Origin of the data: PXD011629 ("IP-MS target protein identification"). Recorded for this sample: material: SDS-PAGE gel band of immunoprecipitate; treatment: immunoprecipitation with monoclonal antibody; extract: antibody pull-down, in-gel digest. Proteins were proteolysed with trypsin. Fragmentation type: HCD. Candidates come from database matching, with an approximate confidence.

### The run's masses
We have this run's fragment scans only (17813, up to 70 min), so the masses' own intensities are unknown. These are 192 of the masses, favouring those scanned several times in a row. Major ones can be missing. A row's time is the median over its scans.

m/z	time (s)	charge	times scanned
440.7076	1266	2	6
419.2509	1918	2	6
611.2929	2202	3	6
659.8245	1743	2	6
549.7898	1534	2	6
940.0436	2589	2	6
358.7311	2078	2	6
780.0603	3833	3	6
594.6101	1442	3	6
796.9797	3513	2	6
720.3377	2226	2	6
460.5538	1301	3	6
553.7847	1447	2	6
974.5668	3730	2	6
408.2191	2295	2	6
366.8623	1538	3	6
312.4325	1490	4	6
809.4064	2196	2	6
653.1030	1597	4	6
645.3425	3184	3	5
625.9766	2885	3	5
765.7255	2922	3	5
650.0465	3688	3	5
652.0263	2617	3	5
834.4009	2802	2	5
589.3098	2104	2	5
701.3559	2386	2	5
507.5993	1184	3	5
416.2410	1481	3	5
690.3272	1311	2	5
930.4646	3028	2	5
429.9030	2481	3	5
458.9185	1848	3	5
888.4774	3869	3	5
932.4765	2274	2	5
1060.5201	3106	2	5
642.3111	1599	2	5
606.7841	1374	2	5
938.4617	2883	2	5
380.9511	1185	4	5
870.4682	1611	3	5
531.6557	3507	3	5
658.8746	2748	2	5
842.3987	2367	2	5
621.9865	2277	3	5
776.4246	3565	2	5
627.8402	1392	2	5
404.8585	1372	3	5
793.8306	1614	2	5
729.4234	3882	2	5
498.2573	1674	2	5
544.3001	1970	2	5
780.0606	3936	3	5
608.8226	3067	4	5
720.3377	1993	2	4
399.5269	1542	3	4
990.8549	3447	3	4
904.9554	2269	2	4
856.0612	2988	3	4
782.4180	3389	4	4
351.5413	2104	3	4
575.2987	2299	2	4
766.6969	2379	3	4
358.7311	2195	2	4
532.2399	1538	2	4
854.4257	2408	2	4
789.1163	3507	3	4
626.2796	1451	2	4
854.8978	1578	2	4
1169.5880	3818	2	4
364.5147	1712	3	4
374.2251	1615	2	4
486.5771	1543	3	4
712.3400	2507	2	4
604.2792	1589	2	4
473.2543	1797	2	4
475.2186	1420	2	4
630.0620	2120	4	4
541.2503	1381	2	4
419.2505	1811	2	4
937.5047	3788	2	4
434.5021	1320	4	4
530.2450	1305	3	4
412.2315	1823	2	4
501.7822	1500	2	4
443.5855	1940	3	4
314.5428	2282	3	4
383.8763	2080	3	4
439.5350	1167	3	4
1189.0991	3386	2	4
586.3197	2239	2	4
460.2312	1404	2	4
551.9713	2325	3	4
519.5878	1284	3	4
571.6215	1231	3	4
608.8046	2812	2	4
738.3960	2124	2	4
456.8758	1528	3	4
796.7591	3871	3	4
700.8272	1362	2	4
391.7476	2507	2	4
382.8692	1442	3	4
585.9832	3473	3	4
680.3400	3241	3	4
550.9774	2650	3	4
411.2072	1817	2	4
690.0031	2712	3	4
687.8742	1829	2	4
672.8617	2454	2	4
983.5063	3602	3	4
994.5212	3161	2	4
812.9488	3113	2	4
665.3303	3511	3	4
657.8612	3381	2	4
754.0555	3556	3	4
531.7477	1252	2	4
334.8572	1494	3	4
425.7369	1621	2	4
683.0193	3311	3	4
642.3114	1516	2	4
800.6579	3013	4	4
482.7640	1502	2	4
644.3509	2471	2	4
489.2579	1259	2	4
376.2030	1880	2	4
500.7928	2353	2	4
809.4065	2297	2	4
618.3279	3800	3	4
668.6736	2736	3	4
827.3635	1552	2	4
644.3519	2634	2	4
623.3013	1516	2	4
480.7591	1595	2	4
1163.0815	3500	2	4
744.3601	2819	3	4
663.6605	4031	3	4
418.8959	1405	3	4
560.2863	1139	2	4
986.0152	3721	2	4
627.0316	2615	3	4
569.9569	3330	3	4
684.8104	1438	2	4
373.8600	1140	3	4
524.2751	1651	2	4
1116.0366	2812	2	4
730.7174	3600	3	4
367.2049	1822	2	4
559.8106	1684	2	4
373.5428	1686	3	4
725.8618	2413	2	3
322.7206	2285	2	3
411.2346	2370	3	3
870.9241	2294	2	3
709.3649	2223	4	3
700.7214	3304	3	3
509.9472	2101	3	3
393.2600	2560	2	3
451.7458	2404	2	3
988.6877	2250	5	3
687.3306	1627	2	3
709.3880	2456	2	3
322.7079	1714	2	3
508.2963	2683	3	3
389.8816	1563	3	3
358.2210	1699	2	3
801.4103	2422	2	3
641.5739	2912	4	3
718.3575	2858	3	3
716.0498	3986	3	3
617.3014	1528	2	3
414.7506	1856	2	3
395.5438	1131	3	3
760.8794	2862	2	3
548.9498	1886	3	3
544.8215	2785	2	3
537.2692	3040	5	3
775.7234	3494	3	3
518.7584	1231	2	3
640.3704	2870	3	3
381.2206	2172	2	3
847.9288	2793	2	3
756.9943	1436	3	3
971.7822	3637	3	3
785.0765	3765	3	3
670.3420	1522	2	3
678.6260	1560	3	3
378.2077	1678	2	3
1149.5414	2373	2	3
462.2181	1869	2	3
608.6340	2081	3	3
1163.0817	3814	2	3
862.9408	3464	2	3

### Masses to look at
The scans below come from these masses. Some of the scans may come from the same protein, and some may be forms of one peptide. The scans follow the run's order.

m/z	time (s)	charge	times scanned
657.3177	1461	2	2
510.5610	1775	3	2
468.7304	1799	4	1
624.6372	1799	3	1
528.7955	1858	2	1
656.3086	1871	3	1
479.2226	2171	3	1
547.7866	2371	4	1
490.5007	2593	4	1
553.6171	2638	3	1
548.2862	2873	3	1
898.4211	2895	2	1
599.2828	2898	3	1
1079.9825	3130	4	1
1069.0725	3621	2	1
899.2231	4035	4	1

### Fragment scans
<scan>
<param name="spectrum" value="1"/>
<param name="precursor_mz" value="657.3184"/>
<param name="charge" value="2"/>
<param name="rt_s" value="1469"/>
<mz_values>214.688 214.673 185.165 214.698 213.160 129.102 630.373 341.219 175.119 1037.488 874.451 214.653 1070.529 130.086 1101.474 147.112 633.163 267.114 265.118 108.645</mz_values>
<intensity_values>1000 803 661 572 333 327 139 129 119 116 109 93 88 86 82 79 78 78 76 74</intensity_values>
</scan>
Peptide: none found

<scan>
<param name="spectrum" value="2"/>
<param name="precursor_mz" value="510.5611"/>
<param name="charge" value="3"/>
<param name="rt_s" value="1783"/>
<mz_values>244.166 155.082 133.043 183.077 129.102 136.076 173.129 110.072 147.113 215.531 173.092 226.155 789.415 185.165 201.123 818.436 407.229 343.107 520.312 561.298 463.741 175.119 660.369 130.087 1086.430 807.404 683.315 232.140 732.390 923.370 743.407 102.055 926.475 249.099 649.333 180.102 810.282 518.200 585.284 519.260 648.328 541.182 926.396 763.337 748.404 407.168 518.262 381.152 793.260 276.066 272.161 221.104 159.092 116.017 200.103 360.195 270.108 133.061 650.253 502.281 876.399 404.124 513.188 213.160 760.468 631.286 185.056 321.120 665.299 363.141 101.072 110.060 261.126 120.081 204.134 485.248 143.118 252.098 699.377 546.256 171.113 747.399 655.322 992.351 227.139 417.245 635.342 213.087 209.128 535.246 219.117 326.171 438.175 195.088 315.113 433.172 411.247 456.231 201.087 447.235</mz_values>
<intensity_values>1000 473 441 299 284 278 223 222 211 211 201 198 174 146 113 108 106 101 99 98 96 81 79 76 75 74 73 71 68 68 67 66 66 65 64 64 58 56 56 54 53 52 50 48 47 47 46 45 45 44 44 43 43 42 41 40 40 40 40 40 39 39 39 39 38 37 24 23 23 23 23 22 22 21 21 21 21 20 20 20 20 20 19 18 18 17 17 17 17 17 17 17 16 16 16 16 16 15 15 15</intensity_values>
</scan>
Peptide: EAC[+57.0215]DQHGPDLYPK, probability 99%
Explained peaks: 147.113 is y(1) | 244.166 is y(2) | 407.229 is y(3) | 520.312 is y(4) | 635.342 is y(5) | 732.390 is y(6) | 789.415 is y(7) | 926.475 is y(8) | 463.741 is y(8) 2+ | 585.284 is y(10) 2+ | 665.299 is y(11) 2+ | 201.087 is b(2) | 129.102 is y(1)-H2O | 130.087 is y(1)-NH3 | 226.155 is y(2)-H2O | 227.139 is y(2)-NH3 | 519.260 is y(9)-NH3 2+ | 183.077 is b(2)-H2O | 343.107 is b(3)-H2O | 992.351 is b(9)-H2O | 102.055 is a(1) | 173.092 is a(2) | 155.082 is int GP | 195.088 is int HG | 213.087 is int PD | 261.126 is int YP | 270.108 is int GPD | 276.066 is int C[+57.0215]D | 326.171 is int PDL | 381.152 is int DQH | 404.124 is int C[+57.0215]DQ | 407.168 is int HGPD | 438.175 is int DQHG | 541.182 is int C[+57.0215]DQH | 101.072 is immonium Q | 110.072 is immonium H | 133.043 is immonium C(cam) | 136.076 is immonium Y

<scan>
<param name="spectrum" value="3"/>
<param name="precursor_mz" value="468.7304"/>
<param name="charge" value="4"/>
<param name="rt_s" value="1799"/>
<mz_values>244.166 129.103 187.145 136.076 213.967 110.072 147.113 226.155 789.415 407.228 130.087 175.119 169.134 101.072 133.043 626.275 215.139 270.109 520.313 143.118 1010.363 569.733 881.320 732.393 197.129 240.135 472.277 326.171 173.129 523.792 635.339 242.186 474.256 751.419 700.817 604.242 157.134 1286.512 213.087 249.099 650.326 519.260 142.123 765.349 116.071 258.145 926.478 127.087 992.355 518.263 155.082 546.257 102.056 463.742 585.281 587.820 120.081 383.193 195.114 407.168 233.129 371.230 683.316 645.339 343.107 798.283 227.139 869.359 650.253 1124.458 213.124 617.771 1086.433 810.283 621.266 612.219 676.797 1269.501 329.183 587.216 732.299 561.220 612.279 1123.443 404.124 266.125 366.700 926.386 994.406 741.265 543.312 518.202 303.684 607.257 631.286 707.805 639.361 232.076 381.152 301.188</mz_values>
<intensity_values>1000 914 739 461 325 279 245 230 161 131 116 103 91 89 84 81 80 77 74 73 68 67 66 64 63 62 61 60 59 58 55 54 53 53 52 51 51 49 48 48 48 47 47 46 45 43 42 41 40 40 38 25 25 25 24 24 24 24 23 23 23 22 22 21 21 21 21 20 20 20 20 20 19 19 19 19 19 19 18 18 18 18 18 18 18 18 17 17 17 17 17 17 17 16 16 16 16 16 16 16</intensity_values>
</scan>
Relative to scan 2, this peptide measures about 342.23 Da heavier. The peaks in common include that scan's y(3), y(4), y(5), y(6), y(7), y(8), y(8) 2+ and y(10) 2+. Moved by the same mass: scan 2's b(2) to 543.312 (b(5) here).
Peptide: TLKEAC[+57.0215]DQHGPDLYPK, probability 99%
Explained peaks: 147.113 is y(1) | 244.166 is y(2) | 407.228 is y(3) | 520.313 is y(4) | 635.339 is y(5) | 732.393 is y(6) | 366.700 is y(6) 2+ | 789.415 is y(7) | 926.478 is y(8) | 463.742 is y(8) 2+ | 585.281 is y(10) 2+ | 700.817 is y(12) 2+ | 215.139 is b(2) | 472.277 is b(4) | 543.312 is b(5) | 676.797 is b(12) 2+ | 129.103 is y(1)-H2O | 130.087 is y(1)-NH3 | 226.155 is y(2)-H2O | 227.139 is y(2)-NH3 | 519.260 is y(9)-NH3 2+ | 197.129 is b(2)-H2O | 187.145 is a(2) | 127.087 is int GP-CO | 155.082 is int GP | 213.087 is int PD | 232.076 is int AC[+57.0215] | 240.135 is int KE-H2O | 242.186 is int LK | 258.145 is int KE | 266.125 is int QH | 270.109 is int GPD | 326.171 is int PDL | 329.183 is int KEA | 371.230 is int LKE | 381.152 is int DQH | 383.193 is int GPDL | 404.124 is int C[+57.0215]DQ | 407.168 is int HGPD | 101.072 is immonium Q | 102.056 is immonium E | 110.072 is immonium H | 133.043 is immonium C(cam) | 136.076 is immonium Y

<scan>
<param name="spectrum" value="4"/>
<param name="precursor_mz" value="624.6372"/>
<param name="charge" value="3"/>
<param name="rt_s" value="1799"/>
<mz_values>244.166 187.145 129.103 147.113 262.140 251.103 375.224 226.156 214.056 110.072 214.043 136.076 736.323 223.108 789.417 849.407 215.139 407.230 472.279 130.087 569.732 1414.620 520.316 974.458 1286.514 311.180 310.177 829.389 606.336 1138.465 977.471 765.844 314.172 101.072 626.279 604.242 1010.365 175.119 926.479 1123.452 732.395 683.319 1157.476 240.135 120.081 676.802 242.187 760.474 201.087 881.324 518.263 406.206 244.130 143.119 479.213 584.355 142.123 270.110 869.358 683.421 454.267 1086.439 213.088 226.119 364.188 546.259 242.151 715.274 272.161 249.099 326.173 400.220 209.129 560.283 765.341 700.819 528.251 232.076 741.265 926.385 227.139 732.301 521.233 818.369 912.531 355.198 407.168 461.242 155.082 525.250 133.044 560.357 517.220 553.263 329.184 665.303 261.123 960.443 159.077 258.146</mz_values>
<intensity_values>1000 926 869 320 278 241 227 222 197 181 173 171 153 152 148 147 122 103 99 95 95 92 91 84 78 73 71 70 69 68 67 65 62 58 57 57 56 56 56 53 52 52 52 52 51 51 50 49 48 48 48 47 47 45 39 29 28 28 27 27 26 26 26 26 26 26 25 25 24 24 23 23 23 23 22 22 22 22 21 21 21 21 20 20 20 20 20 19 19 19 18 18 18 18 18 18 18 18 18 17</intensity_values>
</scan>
The same neutral mass as scan 3, in a different charge state and at about the same time. Recurring here: scan 3's y(1), y(2), y(3), y(4), y(6), y(7), y(8) and y(12) 2+.
Peptide: TLKEAC[+57.0215]DQHGPDLYPK, probability 99%
Explained peaks: 147.113 is y(1) | 244.166 is y(2) | 407.230 is y(3) | 520.316 is y(4) | 732.395 is y(6) | 789.417 is y(7) | 926.479 is y(8) | 665.303 is y(11) 2+ | 700.819 is y(12) 2+ | 765.341 is y(13) 2+ | 829.389 is y(14) 2+ | 553.263 is y(14) 3+ | 215.139 is b(2) | 472.279 is b(4) | 272.161 is b(5) 2+ | 818.369 is b(7) | 676.802 is b(12) 2+ | 129.103 is y(1)-H2O | 130.087 is y(1)-NH3 | 226.156 is y(2)-H2O | 227.139 is y(2)-NH3 | 454.267 is b(4)-H2O | 187.145 is a(2) | 155.082 is int GP | 201.087 is int EA | 213.088 is int PD | 232.076 is int AC[+57.0215] | 240.135 is int KE-H2O | 242.187 is int LK | 258.146 is int KE | 261.123 is int YP | 270.110 is int GPD | 326.173 is int PDL | 329.184 is int KEA | 407.168 is int HGPD | 101.072 is immonium Q | 110.072 is immonium H | 133.044 is immonium C(cam) | 136.076 is immonium Y

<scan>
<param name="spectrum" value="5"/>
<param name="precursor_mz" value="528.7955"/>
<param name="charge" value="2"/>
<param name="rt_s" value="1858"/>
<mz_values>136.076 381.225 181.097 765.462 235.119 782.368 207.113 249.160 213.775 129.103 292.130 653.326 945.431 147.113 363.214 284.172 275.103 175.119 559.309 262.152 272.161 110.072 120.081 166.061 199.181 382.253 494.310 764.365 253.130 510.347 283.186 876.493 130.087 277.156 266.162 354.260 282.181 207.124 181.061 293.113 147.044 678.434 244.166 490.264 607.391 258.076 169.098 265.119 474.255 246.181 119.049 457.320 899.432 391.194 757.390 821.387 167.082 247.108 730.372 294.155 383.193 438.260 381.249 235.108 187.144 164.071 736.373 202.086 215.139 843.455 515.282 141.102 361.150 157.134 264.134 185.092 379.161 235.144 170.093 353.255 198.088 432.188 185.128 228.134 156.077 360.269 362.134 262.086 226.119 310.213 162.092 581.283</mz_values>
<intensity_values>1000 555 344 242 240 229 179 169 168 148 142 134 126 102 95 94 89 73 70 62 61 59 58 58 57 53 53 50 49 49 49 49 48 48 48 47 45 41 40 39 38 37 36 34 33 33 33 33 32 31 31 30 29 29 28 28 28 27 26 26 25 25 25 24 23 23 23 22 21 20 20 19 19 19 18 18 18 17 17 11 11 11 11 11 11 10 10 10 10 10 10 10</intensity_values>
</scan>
Peptide: YQSALLPHK, probability 99%
Explained peaks: 147.113 is y(1) | 284.172 is y(2) | 381.225 is y(3) | 494.310 is y(4) | 607.391 is y(5) | 678.434 is y(6) | 765.462 is y(7) | 292.130 is b(2) | 379.161 is b(3) | 129.103 is y(1)-H2O | 130.087 is y(1)-NH3 | 266.162 is y(2)-H2O | 363.214 is y(3)-H2O | 876.493 is y(8)-NH3 | 438.260 is y(8)-H2O 2+ | 275.103 is b(2)-NH3 | 361.150 is b(3)-H2O | 362.134 is b(3)-NH3 | 432.188 is b(4)-H2O | 264.134 is a(2) | 157.134 is int AL-CO | 185.128 is int AL | 207.124 is int PH-CO | 235.119 is int PH | 272.161 is int SAL | 110.072 is immonium H | 136.076 is immonium Y
Likely co-fragmented peptide: IYEYVESR, 2+, precursor 529.76. Ions: 175.119 is y(1) | 262.152 is y(2) | 277.156 is b(2) | 391.194 is y(3) | 490.264 is y(4) | 653.326 is y(5) | 782.368 is y(6) | 945.431 is y(7)

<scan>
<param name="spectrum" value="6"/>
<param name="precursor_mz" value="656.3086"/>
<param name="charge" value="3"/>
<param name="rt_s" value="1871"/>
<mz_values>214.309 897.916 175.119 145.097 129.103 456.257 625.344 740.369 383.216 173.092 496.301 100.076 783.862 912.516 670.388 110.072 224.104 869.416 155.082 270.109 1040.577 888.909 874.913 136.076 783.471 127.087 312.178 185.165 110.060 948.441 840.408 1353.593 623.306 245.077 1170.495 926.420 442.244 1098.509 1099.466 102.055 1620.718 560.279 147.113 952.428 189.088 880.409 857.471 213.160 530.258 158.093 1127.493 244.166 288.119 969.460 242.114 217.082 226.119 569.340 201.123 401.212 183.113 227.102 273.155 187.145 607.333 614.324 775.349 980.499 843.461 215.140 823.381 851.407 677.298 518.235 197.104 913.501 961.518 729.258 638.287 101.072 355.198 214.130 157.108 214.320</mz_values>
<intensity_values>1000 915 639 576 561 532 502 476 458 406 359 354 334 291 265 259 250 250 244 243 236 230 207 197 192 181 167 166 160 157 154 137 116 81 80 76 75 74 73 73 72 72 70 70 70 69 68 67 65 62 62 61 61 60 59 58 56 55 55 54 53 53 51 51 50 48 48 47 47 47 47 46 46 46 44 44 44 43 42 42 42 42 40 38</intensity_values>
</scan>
Peptide: ATS[+27.9949]LGRPEEEEDELAHR, probability 90%
Explained peaks: 175.119 is y(1) | 312.178 is y(2) | 383.216 is y(3) | 496.301 is y(4) | 625.344 is y(5) | 740.369 is y(6) | 869.416 is y(7) | 1127.493 is y(9) | 1353.593 is y(11) | 677.298 is y(11) 2+ | 783.862 is y(13) 2+ | 897.916 is y(15) 2+ | 948.441 is y(16) 2+ | 173.092 is b(2) | 288.119 is b(3) | 614.324 is b(6) | 969.460 is b(9) | 1098.509 is b(10) | 157.108 is y(1)-H2O | 158.093 is y(1)-NH3 | 607.333 is y(5)-H2O | 851.407 is y(7)-H2O | 775.349 is y(13)-NH3 2+ | 888.909 is y(15)-H2O 2+ | 155.082 is b(2)-H2O | 270.109 is b(3)-H2O | 952.428 is b(9)-NH3 | 145.097 is a(2) | 189.088 is int TS[+27.9949]-CO | 214.130 is int GR | 217.082 is int TS[+27.9949] | 227.102 is int PE | 245.077 is int ED | 442.244 is int S[+27.9949]LGR | 729.258 is int PEEEED | 102.055 is immonium E | 110.072 is immonium H

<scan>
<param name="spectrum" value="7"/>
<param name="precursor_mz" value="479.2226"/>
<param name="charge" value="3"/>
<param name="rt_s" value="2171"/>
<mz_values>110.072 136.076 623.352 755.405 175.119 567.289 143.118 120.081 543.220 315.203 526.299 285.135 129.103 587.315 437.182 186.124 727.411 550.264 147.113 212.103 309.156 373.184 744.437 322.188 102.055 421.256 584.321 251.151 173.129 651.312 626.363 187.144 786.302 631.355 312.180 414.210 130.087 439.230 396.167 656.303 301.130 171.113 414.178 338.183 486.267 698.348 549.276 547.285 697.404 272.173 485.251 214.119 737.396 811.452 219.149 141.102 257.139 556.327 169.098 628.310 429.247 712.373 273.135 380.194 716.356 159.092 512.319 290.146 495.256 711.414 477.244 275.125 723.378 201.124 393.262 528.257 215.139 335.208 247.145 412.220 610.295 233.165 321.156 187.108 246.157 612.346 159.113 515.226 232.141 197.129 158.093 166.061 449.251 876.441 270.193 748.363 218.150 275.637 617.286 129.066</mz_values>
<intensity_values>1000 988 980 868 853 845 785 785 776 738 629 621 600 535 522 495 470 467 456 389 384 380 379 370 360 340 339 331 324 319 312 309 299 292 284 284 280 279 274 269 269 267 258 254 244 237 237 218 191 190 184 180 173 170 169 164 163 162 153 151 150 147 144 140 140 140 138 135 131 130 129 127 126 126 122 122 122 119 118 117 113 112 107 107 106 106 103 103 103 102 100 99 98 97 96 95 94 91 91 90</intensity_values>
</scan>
Peptide: HFEELETIM[+15.9949]DR, probability 99%
Explained peaks: 175.119 is y(1) | 290.146 is y(2) | 437.182 is y(3) | 550.264 is y(4) | 275.637 is y(4) 2+ | 651.312 is y(5) | 285.135 is b(2) | 414.178 is b(3) | 543.220 is b(4) | 656.303 is b(5) | 158.093 is y(1)-NH3 | 373.184 is y(3)-CH4SO | 486.267 is y(4)-CH4SO | 587.315 is y(5)-CH4SO | 716.356 is y(6)-CH4SO | 396.167 is b(3)-H2O | 257.139 is a(2) | 515.226 is a(4) | 628.310 is a(5) | 102.055 is immonium E | 110.072 is immonium H | 120.081 is immonium F
Likely co-fragmented peptide: VAIHYINPPNPAK, 3+, precursor 478.60. Ions: 147.113 is y(1) | 171.113 is b(2) | 218.150 is y(2) | 315.203 is y(3) | 421.256 is b(4) | 429.247 is y(4) | 526.299 is y(5) | 584.321 is b(5) | 623.352 is y(6) | 697.404 is b(6) | 737.396 is y(7) | 811.452 is b(7)

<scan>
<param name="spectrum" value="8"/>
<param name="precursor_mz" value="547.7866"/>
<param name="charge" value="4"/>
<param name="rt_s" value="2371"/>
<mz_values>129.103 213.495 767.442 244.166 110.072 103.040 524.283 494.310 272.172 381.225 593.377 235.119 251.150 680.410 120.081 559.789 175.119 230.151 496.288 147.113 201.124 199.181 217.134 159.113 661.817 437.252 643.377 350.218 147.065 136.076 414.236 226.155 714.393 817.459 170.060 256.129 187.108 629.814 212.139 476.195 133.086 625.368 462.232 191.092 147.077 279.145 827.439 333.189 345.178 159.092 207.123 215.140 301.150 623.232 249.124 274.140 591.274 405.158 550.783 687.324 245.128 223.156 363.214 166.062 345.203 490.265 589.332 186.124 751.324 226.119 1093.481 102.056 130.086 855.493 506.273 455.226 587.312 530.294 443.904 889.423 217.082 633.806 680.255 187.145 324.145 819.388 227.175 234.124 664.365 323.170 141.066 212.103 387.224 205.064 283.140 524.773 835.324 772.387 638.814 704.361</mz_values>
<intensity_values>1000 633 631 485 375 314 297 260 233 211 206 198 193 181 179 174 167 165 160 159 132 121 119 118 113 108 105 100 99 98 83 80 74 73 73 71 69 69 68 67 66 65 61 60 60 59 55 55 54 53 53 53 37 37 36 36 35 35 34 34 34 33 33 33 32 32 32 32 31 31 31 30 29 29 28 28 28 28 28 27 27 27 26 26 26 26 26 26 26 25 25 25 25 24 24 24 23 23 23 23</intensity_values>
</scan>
Peptide: TKDGKLPFC[+57.0215]AM[+15.9949]GVSSVIHPK, probability 99%
Explained peaks: 147.113 is y(1) | 244.166 is y(2) | 381.225 is y(3) | 494.310 is y(4) | 593.377 is y(5) | 680.410 is y(6) | 767.442 is y(7) | 230.151 is b(2) | 345.178 is b(3) | 530.294 is b(5) | 643.377 is b(6) | 559.789 is b(10) 2+ | 661.817 is b(12) 2+ | 129.103 is y(1)-H2O | 130.086 is y(1)-NH3 | 226.155 is y(2)-H2O | 363.214 is y(3)-H2O | 212.139 is b(2)-H2O | 625.368 is b(6)-H2O | 550.783 is b(10)-H2O 2+ | 256.129 is int VSS-H2O | 274.140 is int VSS | 301.150 is int KDG | 350.218 is int VIH | 387.224 is int SSVI | 405.158 is int PFC[+57.0215] | 414.236 is int DGKL | 437.252 is int SVIH | 476.195 is int PFC[+57.0215]A | 623.232 is int PFC[+57.0215]AM[+15.9949] | 680.255 is int PFC[+57.0215]AM[+15.9949]G | 110.072 is immonium H | 120.081 is immonium F

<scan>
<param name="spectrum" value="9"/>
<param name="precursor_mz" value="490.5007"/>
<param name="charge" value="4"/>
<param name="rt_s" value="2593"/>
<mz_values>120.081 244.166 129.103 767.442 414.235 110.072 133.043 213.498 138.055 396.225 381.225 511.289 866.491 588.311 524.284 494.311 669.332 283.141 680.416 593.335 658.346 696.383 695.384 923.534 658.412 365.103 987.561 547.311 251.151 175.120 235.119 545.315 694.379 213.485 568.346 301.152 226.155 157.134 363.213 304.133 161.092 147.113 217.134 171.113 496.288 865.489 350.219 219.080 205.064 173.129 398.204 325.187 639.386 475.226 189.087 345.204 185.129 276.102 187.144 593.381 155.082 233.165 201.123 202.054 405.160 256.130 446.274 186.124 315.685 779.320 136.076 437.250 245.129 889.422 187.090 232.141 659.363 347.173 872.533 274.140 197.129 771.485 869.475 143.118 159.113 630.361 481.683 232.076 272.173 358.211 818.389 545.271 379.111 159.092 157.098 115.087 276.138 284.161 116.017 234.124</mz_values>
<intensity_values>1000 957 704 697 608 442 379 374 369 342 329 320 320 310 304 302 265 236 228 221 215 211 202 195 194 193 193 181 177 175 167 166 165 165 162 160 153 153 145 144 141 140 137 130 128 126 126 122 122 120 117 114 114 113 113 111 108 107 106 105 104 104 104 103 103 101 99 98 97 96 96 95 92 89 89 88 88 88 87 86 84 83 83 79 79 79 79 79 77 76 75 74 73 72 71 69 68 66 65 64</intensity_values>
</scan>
Against scan 8, this peptide measures about 229.14 Da lighter. The peaks in common include scan 8's y(1), y(2), y(3), y(4), y(5), y(6) and y(7). Moved by the same mass: scan 8's b(5) to 301.152 (b(3) here), b(6) to 414.235 (b(4) here).
Peptide: DGKLPFC[+57.0215]AM[+15.9949]GVSSVIHPK, probability 99%
Explained peaks: 147.113 is y(1) | 244.166 is y(2) | 381.225 is y(3) | 494.311 is y(4) | 593.381 is y(5) | 680.416 is y(6) | 767.442 is y(7) | 923.534 is y(9) | 301.152 is b(3) | 414.235 is b(4) | 511.289 is b(5) | 818.389 is b(7) | 889.422 is b(8) | 129.103 is y(1)-H2O | 226.155 is y(2)-H2O | 363.213 is y(3)-H2O | 283.141 is b(3)-H2O | 396.225 is b(4)-H2O | 256.130 is int VSS-H2O | 274.140 is int VSS | 276.102 is int AM[+15.9949]G | 304.133 is int M[+15.9949]GV | 350.219 is int VIH | 358.211 is int LPF | 379.111 is int C[+57.0215]AM[+15.9949] | 405.160 is int PFC[+57.0215] | 437.250 is int SVIH | 110.072 is immonium H | 120.081 is immonium F | 133.043 is immonium C(cam)

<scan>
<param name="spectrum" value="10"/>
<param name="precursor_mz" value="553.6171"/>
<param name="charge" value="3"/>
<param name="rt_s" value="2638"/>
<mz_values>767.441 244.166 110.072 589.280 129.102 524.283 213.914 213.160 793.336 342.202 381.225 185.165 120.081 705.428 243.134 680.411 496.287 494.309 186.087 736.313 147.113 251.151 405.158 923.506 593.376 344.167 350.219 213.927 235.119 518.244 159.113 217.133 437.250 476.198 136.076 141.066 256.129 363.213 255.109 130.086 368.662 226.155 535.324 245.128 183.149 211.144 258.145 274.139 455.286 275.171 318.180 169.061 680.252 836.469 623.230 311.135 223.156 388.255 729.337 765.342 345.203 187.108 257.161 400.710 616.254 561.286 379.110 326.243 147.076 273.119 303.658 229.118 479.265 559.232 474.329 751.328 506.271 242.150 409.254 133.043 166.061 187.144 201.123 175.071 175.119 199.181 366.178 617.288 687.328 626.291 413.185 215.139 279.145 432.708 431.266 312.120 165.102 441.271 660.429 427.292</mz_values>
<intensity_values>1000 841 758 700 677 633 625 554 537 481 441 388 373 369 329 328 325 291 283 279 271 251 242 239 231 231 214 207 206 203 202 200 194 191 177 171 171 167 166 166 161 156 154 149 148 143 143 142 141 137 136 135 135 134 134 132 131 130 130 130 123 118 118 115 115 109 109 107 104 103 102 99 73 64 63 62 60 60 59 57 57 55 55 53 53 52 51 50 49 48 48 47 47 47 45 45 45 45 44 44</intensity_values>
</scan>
Relative to scan 9, this peptide measures about 300.14 Da lighter. The peaks in common include that scan's y(1), y(2), y(3), y(4), y(5), y(6) and y(7). Shifted by that mass: that scan's b(5) to 211.144 (b(2) here), b(7) to 518.244 (b(4) here), b(8) to 589.280 (b(5) here).
Peptide: LPFC[+57.0215]AM[+15.9949]GVSSVIHPK, probability 98%
Explained peaks: 147.113 is y(1) | 244.166 is y(2) | 381.225 is y(3) | 494.309 is y(4) | 593.376 is y(5) | 680.411 is y(6) | 767.441 is y(7) | 211.144 is b(2) | 518.244 is b(4) | 589.280 is b(5) | 736.313 is b(6) | 793.336 is b(7) | 129.102 is y(1)-H2O | 130.086 is y(1)-NH3 | 226.155 is y(2)-H2O | 363.213 is y(3)-H2O | 729.337 is b(7)-CH4SO | 183.149 is a(2) | 561.286 is a(5) | 765.342 is a(7) | 256.129 is int VSS-H2O | 274.139 is int VSS | 350.219 is int VIH | 379.110 is int C[+57.0215]AM[+15.9949] | 405.158 is int PFC[+57.0215] | 437.250 is int SVIH | 476.198 is int PFC[+57.0215]A | 623.230 is int PFC[+57.0215]AM[+15.9949] | 680.252 is int PFC[+57.0215]AM[+15.9949]G | 110.072 is immonium H | 120.081 is immonium F | 133.043 is immonium C(cam)

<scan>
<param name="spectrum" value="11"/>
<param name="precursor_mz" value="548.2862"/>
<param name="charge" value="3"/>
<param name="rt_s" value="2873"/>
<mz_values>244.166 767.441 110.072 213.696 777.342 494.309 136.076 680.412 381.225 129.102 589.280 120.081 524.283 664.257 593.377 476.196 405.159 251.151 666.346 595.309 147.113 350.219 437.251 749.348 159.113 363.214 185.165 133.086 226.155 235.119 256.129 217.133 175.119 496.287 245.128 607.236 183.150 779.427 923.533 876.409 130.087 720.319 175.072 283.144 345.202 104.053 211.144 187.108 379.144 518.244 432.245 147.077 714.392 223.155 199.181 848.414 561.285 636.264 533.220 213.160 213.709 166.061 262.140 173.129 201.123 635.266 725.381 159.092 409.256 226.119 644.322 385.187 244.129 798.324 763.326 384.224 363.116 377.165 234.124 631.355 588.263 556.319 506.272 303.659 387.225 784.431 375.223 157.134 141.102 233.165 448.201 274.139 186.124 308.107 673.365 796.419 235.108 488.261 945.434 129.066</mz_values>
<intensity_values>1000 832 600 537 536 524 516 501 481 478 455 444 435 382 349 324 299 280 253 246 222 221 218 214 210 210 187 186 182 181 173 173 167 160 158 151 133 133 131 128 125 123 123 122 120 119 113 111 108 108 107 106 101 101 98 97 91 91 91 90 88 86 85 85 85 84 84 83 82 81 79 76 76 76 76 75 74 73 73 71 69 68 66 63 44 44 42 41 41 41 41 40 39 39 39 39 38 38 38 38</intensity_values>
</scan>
Compared with scan 10, this peptide measures about 15.99 Da lighter. Recurring here: scan 10's b(5), y(1), y(2), y(3), y(4), y(5), y(6) and y(7). Shifted by that mass: scan 10's b(6) to 720.319, b(7) to 777.342.
Peptide: LPFC[+57.0215]AMGVSSVIHPK, probability 98%
Explained peaks: 147.113 is y(1) | 244.166 is y(2) | 381.225 is y(3) | 494.309 is y(4) | 593.377 is y(5) | 680.412 is y(6) | 767.441 is y(7) | 384.224 is y(7) 2+ | 923.533 is y(9) | 211.144 is b(2) | 518.244 is b(4) | 589.280 is b(5) | 720.319 is b(6) | 777.342 is b(7) | 876.409 is b(8) | 129.102 is y(1)-H2O | 130.087 is y(1)-NH3 | 226.155 is y(2)-H2O | 363.214 is y(3)-H2O | 375.223 is y(7)-H2O 2+ | 945.434 is b(9)-H2O | 183.150 is a(2) | 561.285 is a(5) | 749.348 is a(7) | 848.414 is a(8) | 147.077 is int SS-CO | 159.113 is int VS-CO | 175.072 is int SS | 185.165 is int VI-CO | 187.108 is int VS | 213.160 is int VI | 217.133 is int PF-CO | 223.155 is int IH-CO | 226.119 is int GVS-H2O | 235.119 is int HP | 244.129 is int GVS | 245.128 is int PF | 251.151 is int IH | 256.129 is int VSS-H2O | 274.139 is int VSS | 308.107 is int FC[+57.0215] | 350.219 is int VIH | 363.116 is int C[+57.0215]AM | 379.144 is int FC[+57.0215]A | 387.225 is int SSVI | 405.159 is int PFC[+57.0215] | 437.251 is int SVIH | 476.196 is int PFC[+57.0215]A | 607.236 is int PFC[+57.0215]AM | 664.257 is int PFC[+57.0215]AMG | 104.053 is immonium M | 110.072 is immonium H | 120.081 is immonium F

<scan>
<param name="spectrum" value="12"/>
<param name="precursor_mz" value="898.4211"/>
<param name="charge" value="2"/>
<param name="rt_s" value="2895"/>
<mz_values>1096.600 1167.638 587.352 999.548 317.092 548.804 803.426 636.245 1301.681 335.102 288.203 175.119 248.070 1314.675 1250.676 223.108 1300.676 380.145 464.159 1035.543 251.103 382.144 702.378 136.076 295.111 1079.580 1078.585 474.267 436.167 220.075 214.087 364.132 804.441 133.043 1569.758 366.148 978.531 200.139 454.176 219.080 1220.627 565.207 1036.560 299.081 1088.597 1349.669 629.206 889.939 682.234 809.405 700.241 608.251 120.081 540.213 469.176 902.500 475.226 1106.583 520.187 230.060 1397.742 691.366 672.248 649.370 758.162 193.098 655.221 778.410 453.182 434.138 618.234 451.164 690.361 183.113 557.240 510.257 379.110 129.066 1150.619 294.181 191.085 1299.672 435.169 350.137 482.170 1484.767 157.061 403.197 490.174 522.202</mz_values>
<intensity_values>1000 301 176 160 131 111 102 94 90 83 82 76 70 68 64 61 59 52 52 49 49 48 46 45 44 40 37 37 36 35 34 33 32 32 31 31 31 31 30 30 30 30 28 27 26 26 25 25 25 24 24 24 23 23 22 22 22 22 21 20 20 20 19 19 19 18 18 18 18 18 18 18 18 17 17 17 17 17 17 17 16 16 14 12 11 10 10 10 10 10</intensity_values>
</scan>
Peptide: C[+57.0215]SSFM[+15.9949]APPVTDLGELR, probability 99%
Explained peaks: 175.119 is y(1) | 288.203 is y(2) | 474.267 is y(4) | 587.352 is y(5) | 702.378 is y(6) | 803.426 is y(7) | 902.500 is y(8) | 999.548 is y(9) | 1096.600 is y(10) | 548.804 is y(10) 2+ | 1167.638 is y(11) | 1314.675 is y(12) | 248.070 is b(2) | 335.102 is b(3) | 482.170 is b(4) | 629.206 is b(5) | 700.241 is b(6) | 1078.585 is y(10)-H2O | 1079.580 is y(10)-NH3 | 1150.619 is y(11)-NH3 | 1250.676 is y(12)-CH4SO | 1397.742 is y(13)-CH4SO | 1484.767 is y(14)-CH4SO | 809.405 is y(15)-H2O 2+ | 230.060 is b(2)-H2O | 317.092 is b(3)-H2O | 464.159 is b(4)-H2O | 565.207 is b(5)-CH4SO | 636.245 is b(6)-CH4SO | 682.234 is b(6)-H2O | 133.043 is a(1) | 220.075 is a(2) | 454.176 is a(4) | 672.248 is a(6) | 191.085 is int M[+15.9949]A-CO | 219.080 is int M[+15.9949]A | 294.181 is int PPV | 295.111 is int FM[+15.9949] | 364.132 is int SFM[+15.9949]-H2O | 366.148 is int FM[+15.9949]A | 382.144 is int SFM[+15.9949] | 453.182 is int SFM[+15.9949]A | 469.176 is int SSFM[+15.9949] | 510.257 is int PPVTD | 120.081 is immonium F

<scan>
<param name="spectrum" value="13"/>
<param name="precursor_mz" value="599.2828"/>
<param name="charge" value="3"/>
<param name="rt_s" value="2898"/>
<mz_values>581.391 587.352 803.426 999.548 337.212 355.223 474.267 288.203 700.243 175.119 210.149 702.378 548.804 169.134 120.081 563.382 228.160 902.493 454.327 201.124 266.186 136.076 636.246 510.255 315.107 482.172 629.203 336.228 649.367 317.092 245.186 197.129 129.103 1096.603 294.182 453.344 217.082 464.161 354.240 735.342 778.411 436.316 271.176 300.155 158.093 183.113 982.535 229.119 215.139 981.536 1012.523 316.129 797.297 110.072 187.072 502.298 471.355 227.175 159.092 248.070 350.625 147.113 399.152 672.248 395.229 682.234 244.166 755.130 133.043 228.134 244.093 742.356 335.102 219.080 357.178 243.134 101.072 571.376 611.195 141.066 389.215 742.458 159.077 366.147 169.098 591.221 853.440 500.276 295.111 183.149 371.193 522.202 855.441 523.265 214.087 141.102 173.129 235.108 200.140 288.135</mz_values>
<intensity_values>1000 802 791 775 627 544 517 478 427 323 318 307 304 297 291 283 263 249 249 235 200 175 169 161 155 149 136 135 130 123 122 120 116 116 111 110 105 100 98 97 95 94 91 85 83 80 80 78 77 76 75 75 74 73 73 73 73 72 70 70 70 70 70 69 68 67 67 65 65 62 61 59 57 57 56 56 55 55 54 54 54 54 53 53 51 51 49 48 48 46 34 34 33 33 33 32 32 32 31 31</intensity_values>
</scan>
The same neutral mass as scan 12, at another charge and at about the same time. Shared peaks include that scan's y(4), y(5), y(6), y(7), y(8), y(9), y(10) and y(10) 2+.
Peptide: C[+57.0215]SSFM[+15.9949]APPVTDLGELR, probability 99%
Explained peaks: 175.119 is y(1) | 288.203 is y(2) | 474.267 is y(4) | 587.352 is y(5) | 294.182 is y(5) 2+ | 702.378 is y(6) | 803.426 is y(7) | 902.493 is y(8) | 999.548 is y(9) | 500.276 is y(9) 2+ | 1096.603 is y(10) | 548.804 is y(10) 2+ | 248.070 is b(2) | 335.102 is b(3) | 482.172 is b(4) | 629.203 is b(5) | 700.243 is b(6) | 797.297 is b(7) | 158.093 is y(1)-NH3 | 271.176 is y(2)-NH3 | 981.536 is y(9)-H2O | 317.092 is b(3)-H2O | 464.161 is b(4)-H2O | 611.195 is b(5)-H2O | 636.246 is b(6)-CH4SO | 682.234 is b(6)-H2O | 133.043 is a(1) | 672.248 is a(6) | 141.102 is int AP-CO | 159.077 is int GE-CO | 169.098 is int AP | 169.134 is int PV-CO | 173.129 is int VT-CO | 183.113 is int VT-H2O | 187.072 is int GE | 197.129 is int PV | 201.124 is int VT | 215.139 is int EL-CO | 217.082 is int TD | 219.080 is int M[+15.9949]A | 229.119 is int DL | 235.108 is int SF | 243.134 is int EL | 295.111 is int FM[+15.9949] | 300.155 is int LGE | 366.147 is int FM[+15.9949]A | 395.229 is int PPVT | 510.255 is int PPVTD | 120.081 is immonium F | 982.535 is y(9)-H2O isotope

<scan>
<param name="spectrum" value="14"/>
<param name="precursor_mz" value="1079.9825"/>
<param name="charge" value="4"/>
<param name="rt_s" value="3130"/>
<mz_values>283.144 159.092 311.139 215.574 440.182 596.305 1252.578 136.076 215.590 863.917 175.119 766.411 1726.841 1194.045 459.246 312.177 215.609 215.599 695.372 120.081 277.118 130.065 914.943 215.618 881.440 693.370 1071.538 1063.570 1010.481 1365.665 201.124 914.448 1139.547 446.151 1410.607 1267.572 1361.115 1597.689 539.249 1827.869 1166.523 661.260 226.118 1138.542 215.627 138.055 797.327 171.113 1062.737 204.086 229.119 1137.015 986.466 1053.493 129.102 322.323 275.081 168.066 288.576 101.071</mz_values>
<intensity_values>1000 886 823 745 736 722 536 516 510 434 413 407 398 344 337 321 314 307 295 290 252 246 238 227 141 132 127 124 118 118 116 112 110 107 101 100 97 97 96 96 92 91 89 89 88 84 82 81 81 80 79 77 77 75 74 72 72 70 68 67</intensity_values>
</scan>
Peptide: YFEVEEADGN[+0.9840]KQWWFGGGC[+57.0215]DLTPTYLNQEDAVHFHR, probability 60%; else YFEVEEADGNKQ[+0.9840]WWFGGGC[+57.0215]DLTPTYLNQEDAVHFHR, probability 15%; else YFEVEEADGNKQWWFGGGC[+57.0215]DLTPTYLNQEDAVHFHR as its M+1 isotope, probability 10%
A deamidated peptide is hard to tell from a heavier isotope of the unmodified one.
Explained peaks, assuming the first: 175.119 is y(1) | 312.177 is y(2) | 459.246 is y(3) | 596.305 is y(4) | 695.372 is y(5) | 766.411 is y(6) | 881.440 is y(7) | 1010.481 is y(8) | 1138.542 is y(9) | 1252.578 is y(10) | 1365.665 is y(11) | 1726.841 is y(14) | 863.917 is y(14) 2+ | 1827.869 is y(15) | 914.448 is y(15) 2+ | 1137.015 is y(19) 2+ | 1194.045 is y(21) 2+ | 1267.572 is y(22) 2+ | 311.139 is b(2) | 440.182 is b(3) | 539.249 is b(4) | 797.327 is b(6) | 1597.689 is b(13) | 283.144 is a(2) | 171.113 is int AV | 201.124 is int EV-CO | 229.119 is int EV | 275.081 is int GGC[+57.0215] | 277.118 is int FE | 101.071 is immonium Q | 120.081 is immonium F | 136.076 is immonium Y | 159.092 is immonium W | 914.943 is y(15) 2+ isotope | 1139.547 is y(9) isotope

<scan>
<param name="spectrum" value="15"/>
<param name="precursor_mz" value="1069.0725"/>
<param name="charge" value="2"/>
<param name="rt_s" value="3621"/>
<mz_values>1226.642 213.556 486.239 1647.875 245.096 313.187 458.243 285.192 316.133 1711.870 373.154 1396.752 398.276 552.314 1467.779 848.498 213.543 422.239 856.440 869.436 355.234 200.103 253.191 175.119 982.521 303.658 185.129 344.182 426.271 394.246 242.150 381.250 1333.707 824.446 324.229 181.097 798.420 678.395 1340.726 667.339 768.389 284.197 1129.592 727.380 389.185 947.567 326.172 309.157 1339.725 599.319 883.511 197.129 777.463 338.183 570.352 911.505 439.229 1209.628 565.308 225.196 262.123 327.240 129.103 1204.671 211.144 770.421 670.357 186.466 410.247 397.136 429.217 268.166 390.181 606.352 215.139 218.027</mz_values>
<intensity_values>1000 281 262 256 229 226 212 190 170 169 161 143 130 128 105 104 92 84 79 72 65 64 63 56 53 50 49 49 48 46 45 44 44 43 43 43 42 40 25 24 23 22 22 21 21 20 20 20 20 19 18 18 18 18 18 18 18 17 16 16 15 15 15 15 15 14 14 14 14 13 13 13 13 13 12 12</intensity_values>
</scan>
Peptide: IAAGLPM[+15.9949]AGIPFLTTDLTYR, probability 98%
Explained peaks: 175.119 is y(1) | 338.183 is y(2) | 439.229 is y(3) | 552.314 is y(4) | 667.339 is y(5) | 768.389 is y(6) | 869.436 is y(7) | 982.521 is y(8) | 1129.592 is y(9) | 1226.642 is y(10) | 1339.725 is y(11) | 1396.752 is y(12) | 1467.779 is y(13) | 1711.870 is y(15) | 856.440 is y(15) 2+ | 185.129 is b(2) | 313.187 is b(4) | 426.271 is b(5) | 670.357 is b(7) | 798.420 is b(9) | 911.505 is b(10) | 1647.875 is y(15)-CH4SO | 824.446 is y(15)-CH4SO 2+ | 285.192 is a(4) | 398.276 is a(5) | 770.421 is a(9) | 883.511 is a(10) | 197.129 is int LT-H2O | 200.103 is int AAG | 211.144 is int LP | 215.139 is int LT | 242.150 is int AGL | 245.096 is int PM[+15.9949] | 268.166 is int GLP | 316.133 is int PM[+15.9949]A | 373.154 is int PM[+15.9949]AG | 389.185 is int M[+15.9949]AGI | 429.217 is int LPM[+15.9949]A | 486.239 is int PM[+15.9949]AGI | 1340.726 is y(11) isotope

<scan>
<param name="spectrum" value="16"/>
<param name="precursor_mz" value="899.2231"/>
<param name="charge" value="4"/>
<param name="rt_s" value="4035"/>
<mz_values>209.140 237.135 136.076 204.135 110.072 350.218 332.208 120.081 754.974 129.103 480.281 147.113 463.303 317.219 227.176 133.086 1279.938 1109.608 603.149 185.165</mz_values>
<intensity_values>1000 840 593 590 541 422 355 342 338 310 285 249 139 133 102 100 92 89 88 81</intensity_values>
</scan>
Peptide: HVIILM[+15.9949]TDGLHNM[+15.9949]GGDPITVIDEIRDLLYIGK, probability 90%
Explained peaks: 147.113 is y(1) | 204.135 is y(2) | 317.219 is y(3) | 480.281 is y(4) | 237.135 is b(2) | 350.218 is b(3) | 463.303 is b(4) | 1109.608 is b(10) | 129.103 is y(1)-H2O | 332.208 is b(3)-H2O | 209.140 is a(2) | 227.176 is int II | 110.072 is immonium H | 136.076 is immonium Y

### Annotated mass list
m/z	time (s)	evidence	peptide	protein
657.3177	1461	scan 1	unknown	-
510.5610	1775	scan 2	EAC[+57.0215]DQHGPDLYPK	CPOX
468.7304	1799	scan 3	TLKEAC[+57.0215]DQHGPDLYPK	CPOX
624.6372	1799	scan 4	TLKEAC[+57.0215]DQHGPDLYPK	CPOX
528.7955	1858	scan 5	YQSALLPHK	TMEM126A
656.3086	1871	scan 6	ATS[+27.9949]LGRPEEEEDELAHR	CPOX
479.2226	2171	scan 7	HFEELETIM[+15.9949]DR	SMARCC1 (or a close relative)
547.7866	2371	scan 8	TKDGKLPFC[+57.0215]AM[+15.9949]GVSSVIHPK	CPOX
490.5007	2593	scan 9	DGKLPFC[+57.0215]AM[+15.9949]GVSSVIHPK	CPOX
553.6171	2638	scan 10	LPFC[+57.0215]AM[+15.9949]GVSSVIHPK	CPOX
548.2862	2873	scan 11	LPFC[+57.0215]AMGVSSVIHPK	CPOX
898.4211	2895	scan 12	C[+57.0215]SSFM[+15.9949]APPVTDLGELR	CPOX
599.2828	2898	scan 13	C[+57.0215]SSFM[+15.9949]APPVTDLGELR	CPOX
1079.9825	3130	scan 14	YFEVEEADGN[+0.9840]KQWWFGGGC[+57.0215]DLTPTYLNQEDAVHFHR (uncertain)	CPOX
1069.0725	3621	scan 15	IAAGLPM[+15.9949]AGIPFLTTDLTYR	TMEM126A
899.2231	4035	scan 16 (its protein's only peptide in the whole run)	HVIILM[+15.9949]TDGLHNM[+15.9949]GGDPITVIDEIRDLLYIGK	CFB (rests on one peptide)

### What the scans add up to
- Scans 2, 3, 4, 6, 8, 9, 10, 11, 12, 13 and 14: 8 peptides of Oxygen-dependent coproporphyrinogen-III oxidase, mitochondrial (CPOX, P36551, Homo sapiens). These scans cover residues 110-142, 231-250 and 263-314 of its 454 residues.
- Scans 5 and 15: 2 peptides of Transmembrane protein 126A (TMEM126A, Q9H061, Homo sapiens). These scans cover residues 65-84 and 133-141 of its 195 residues.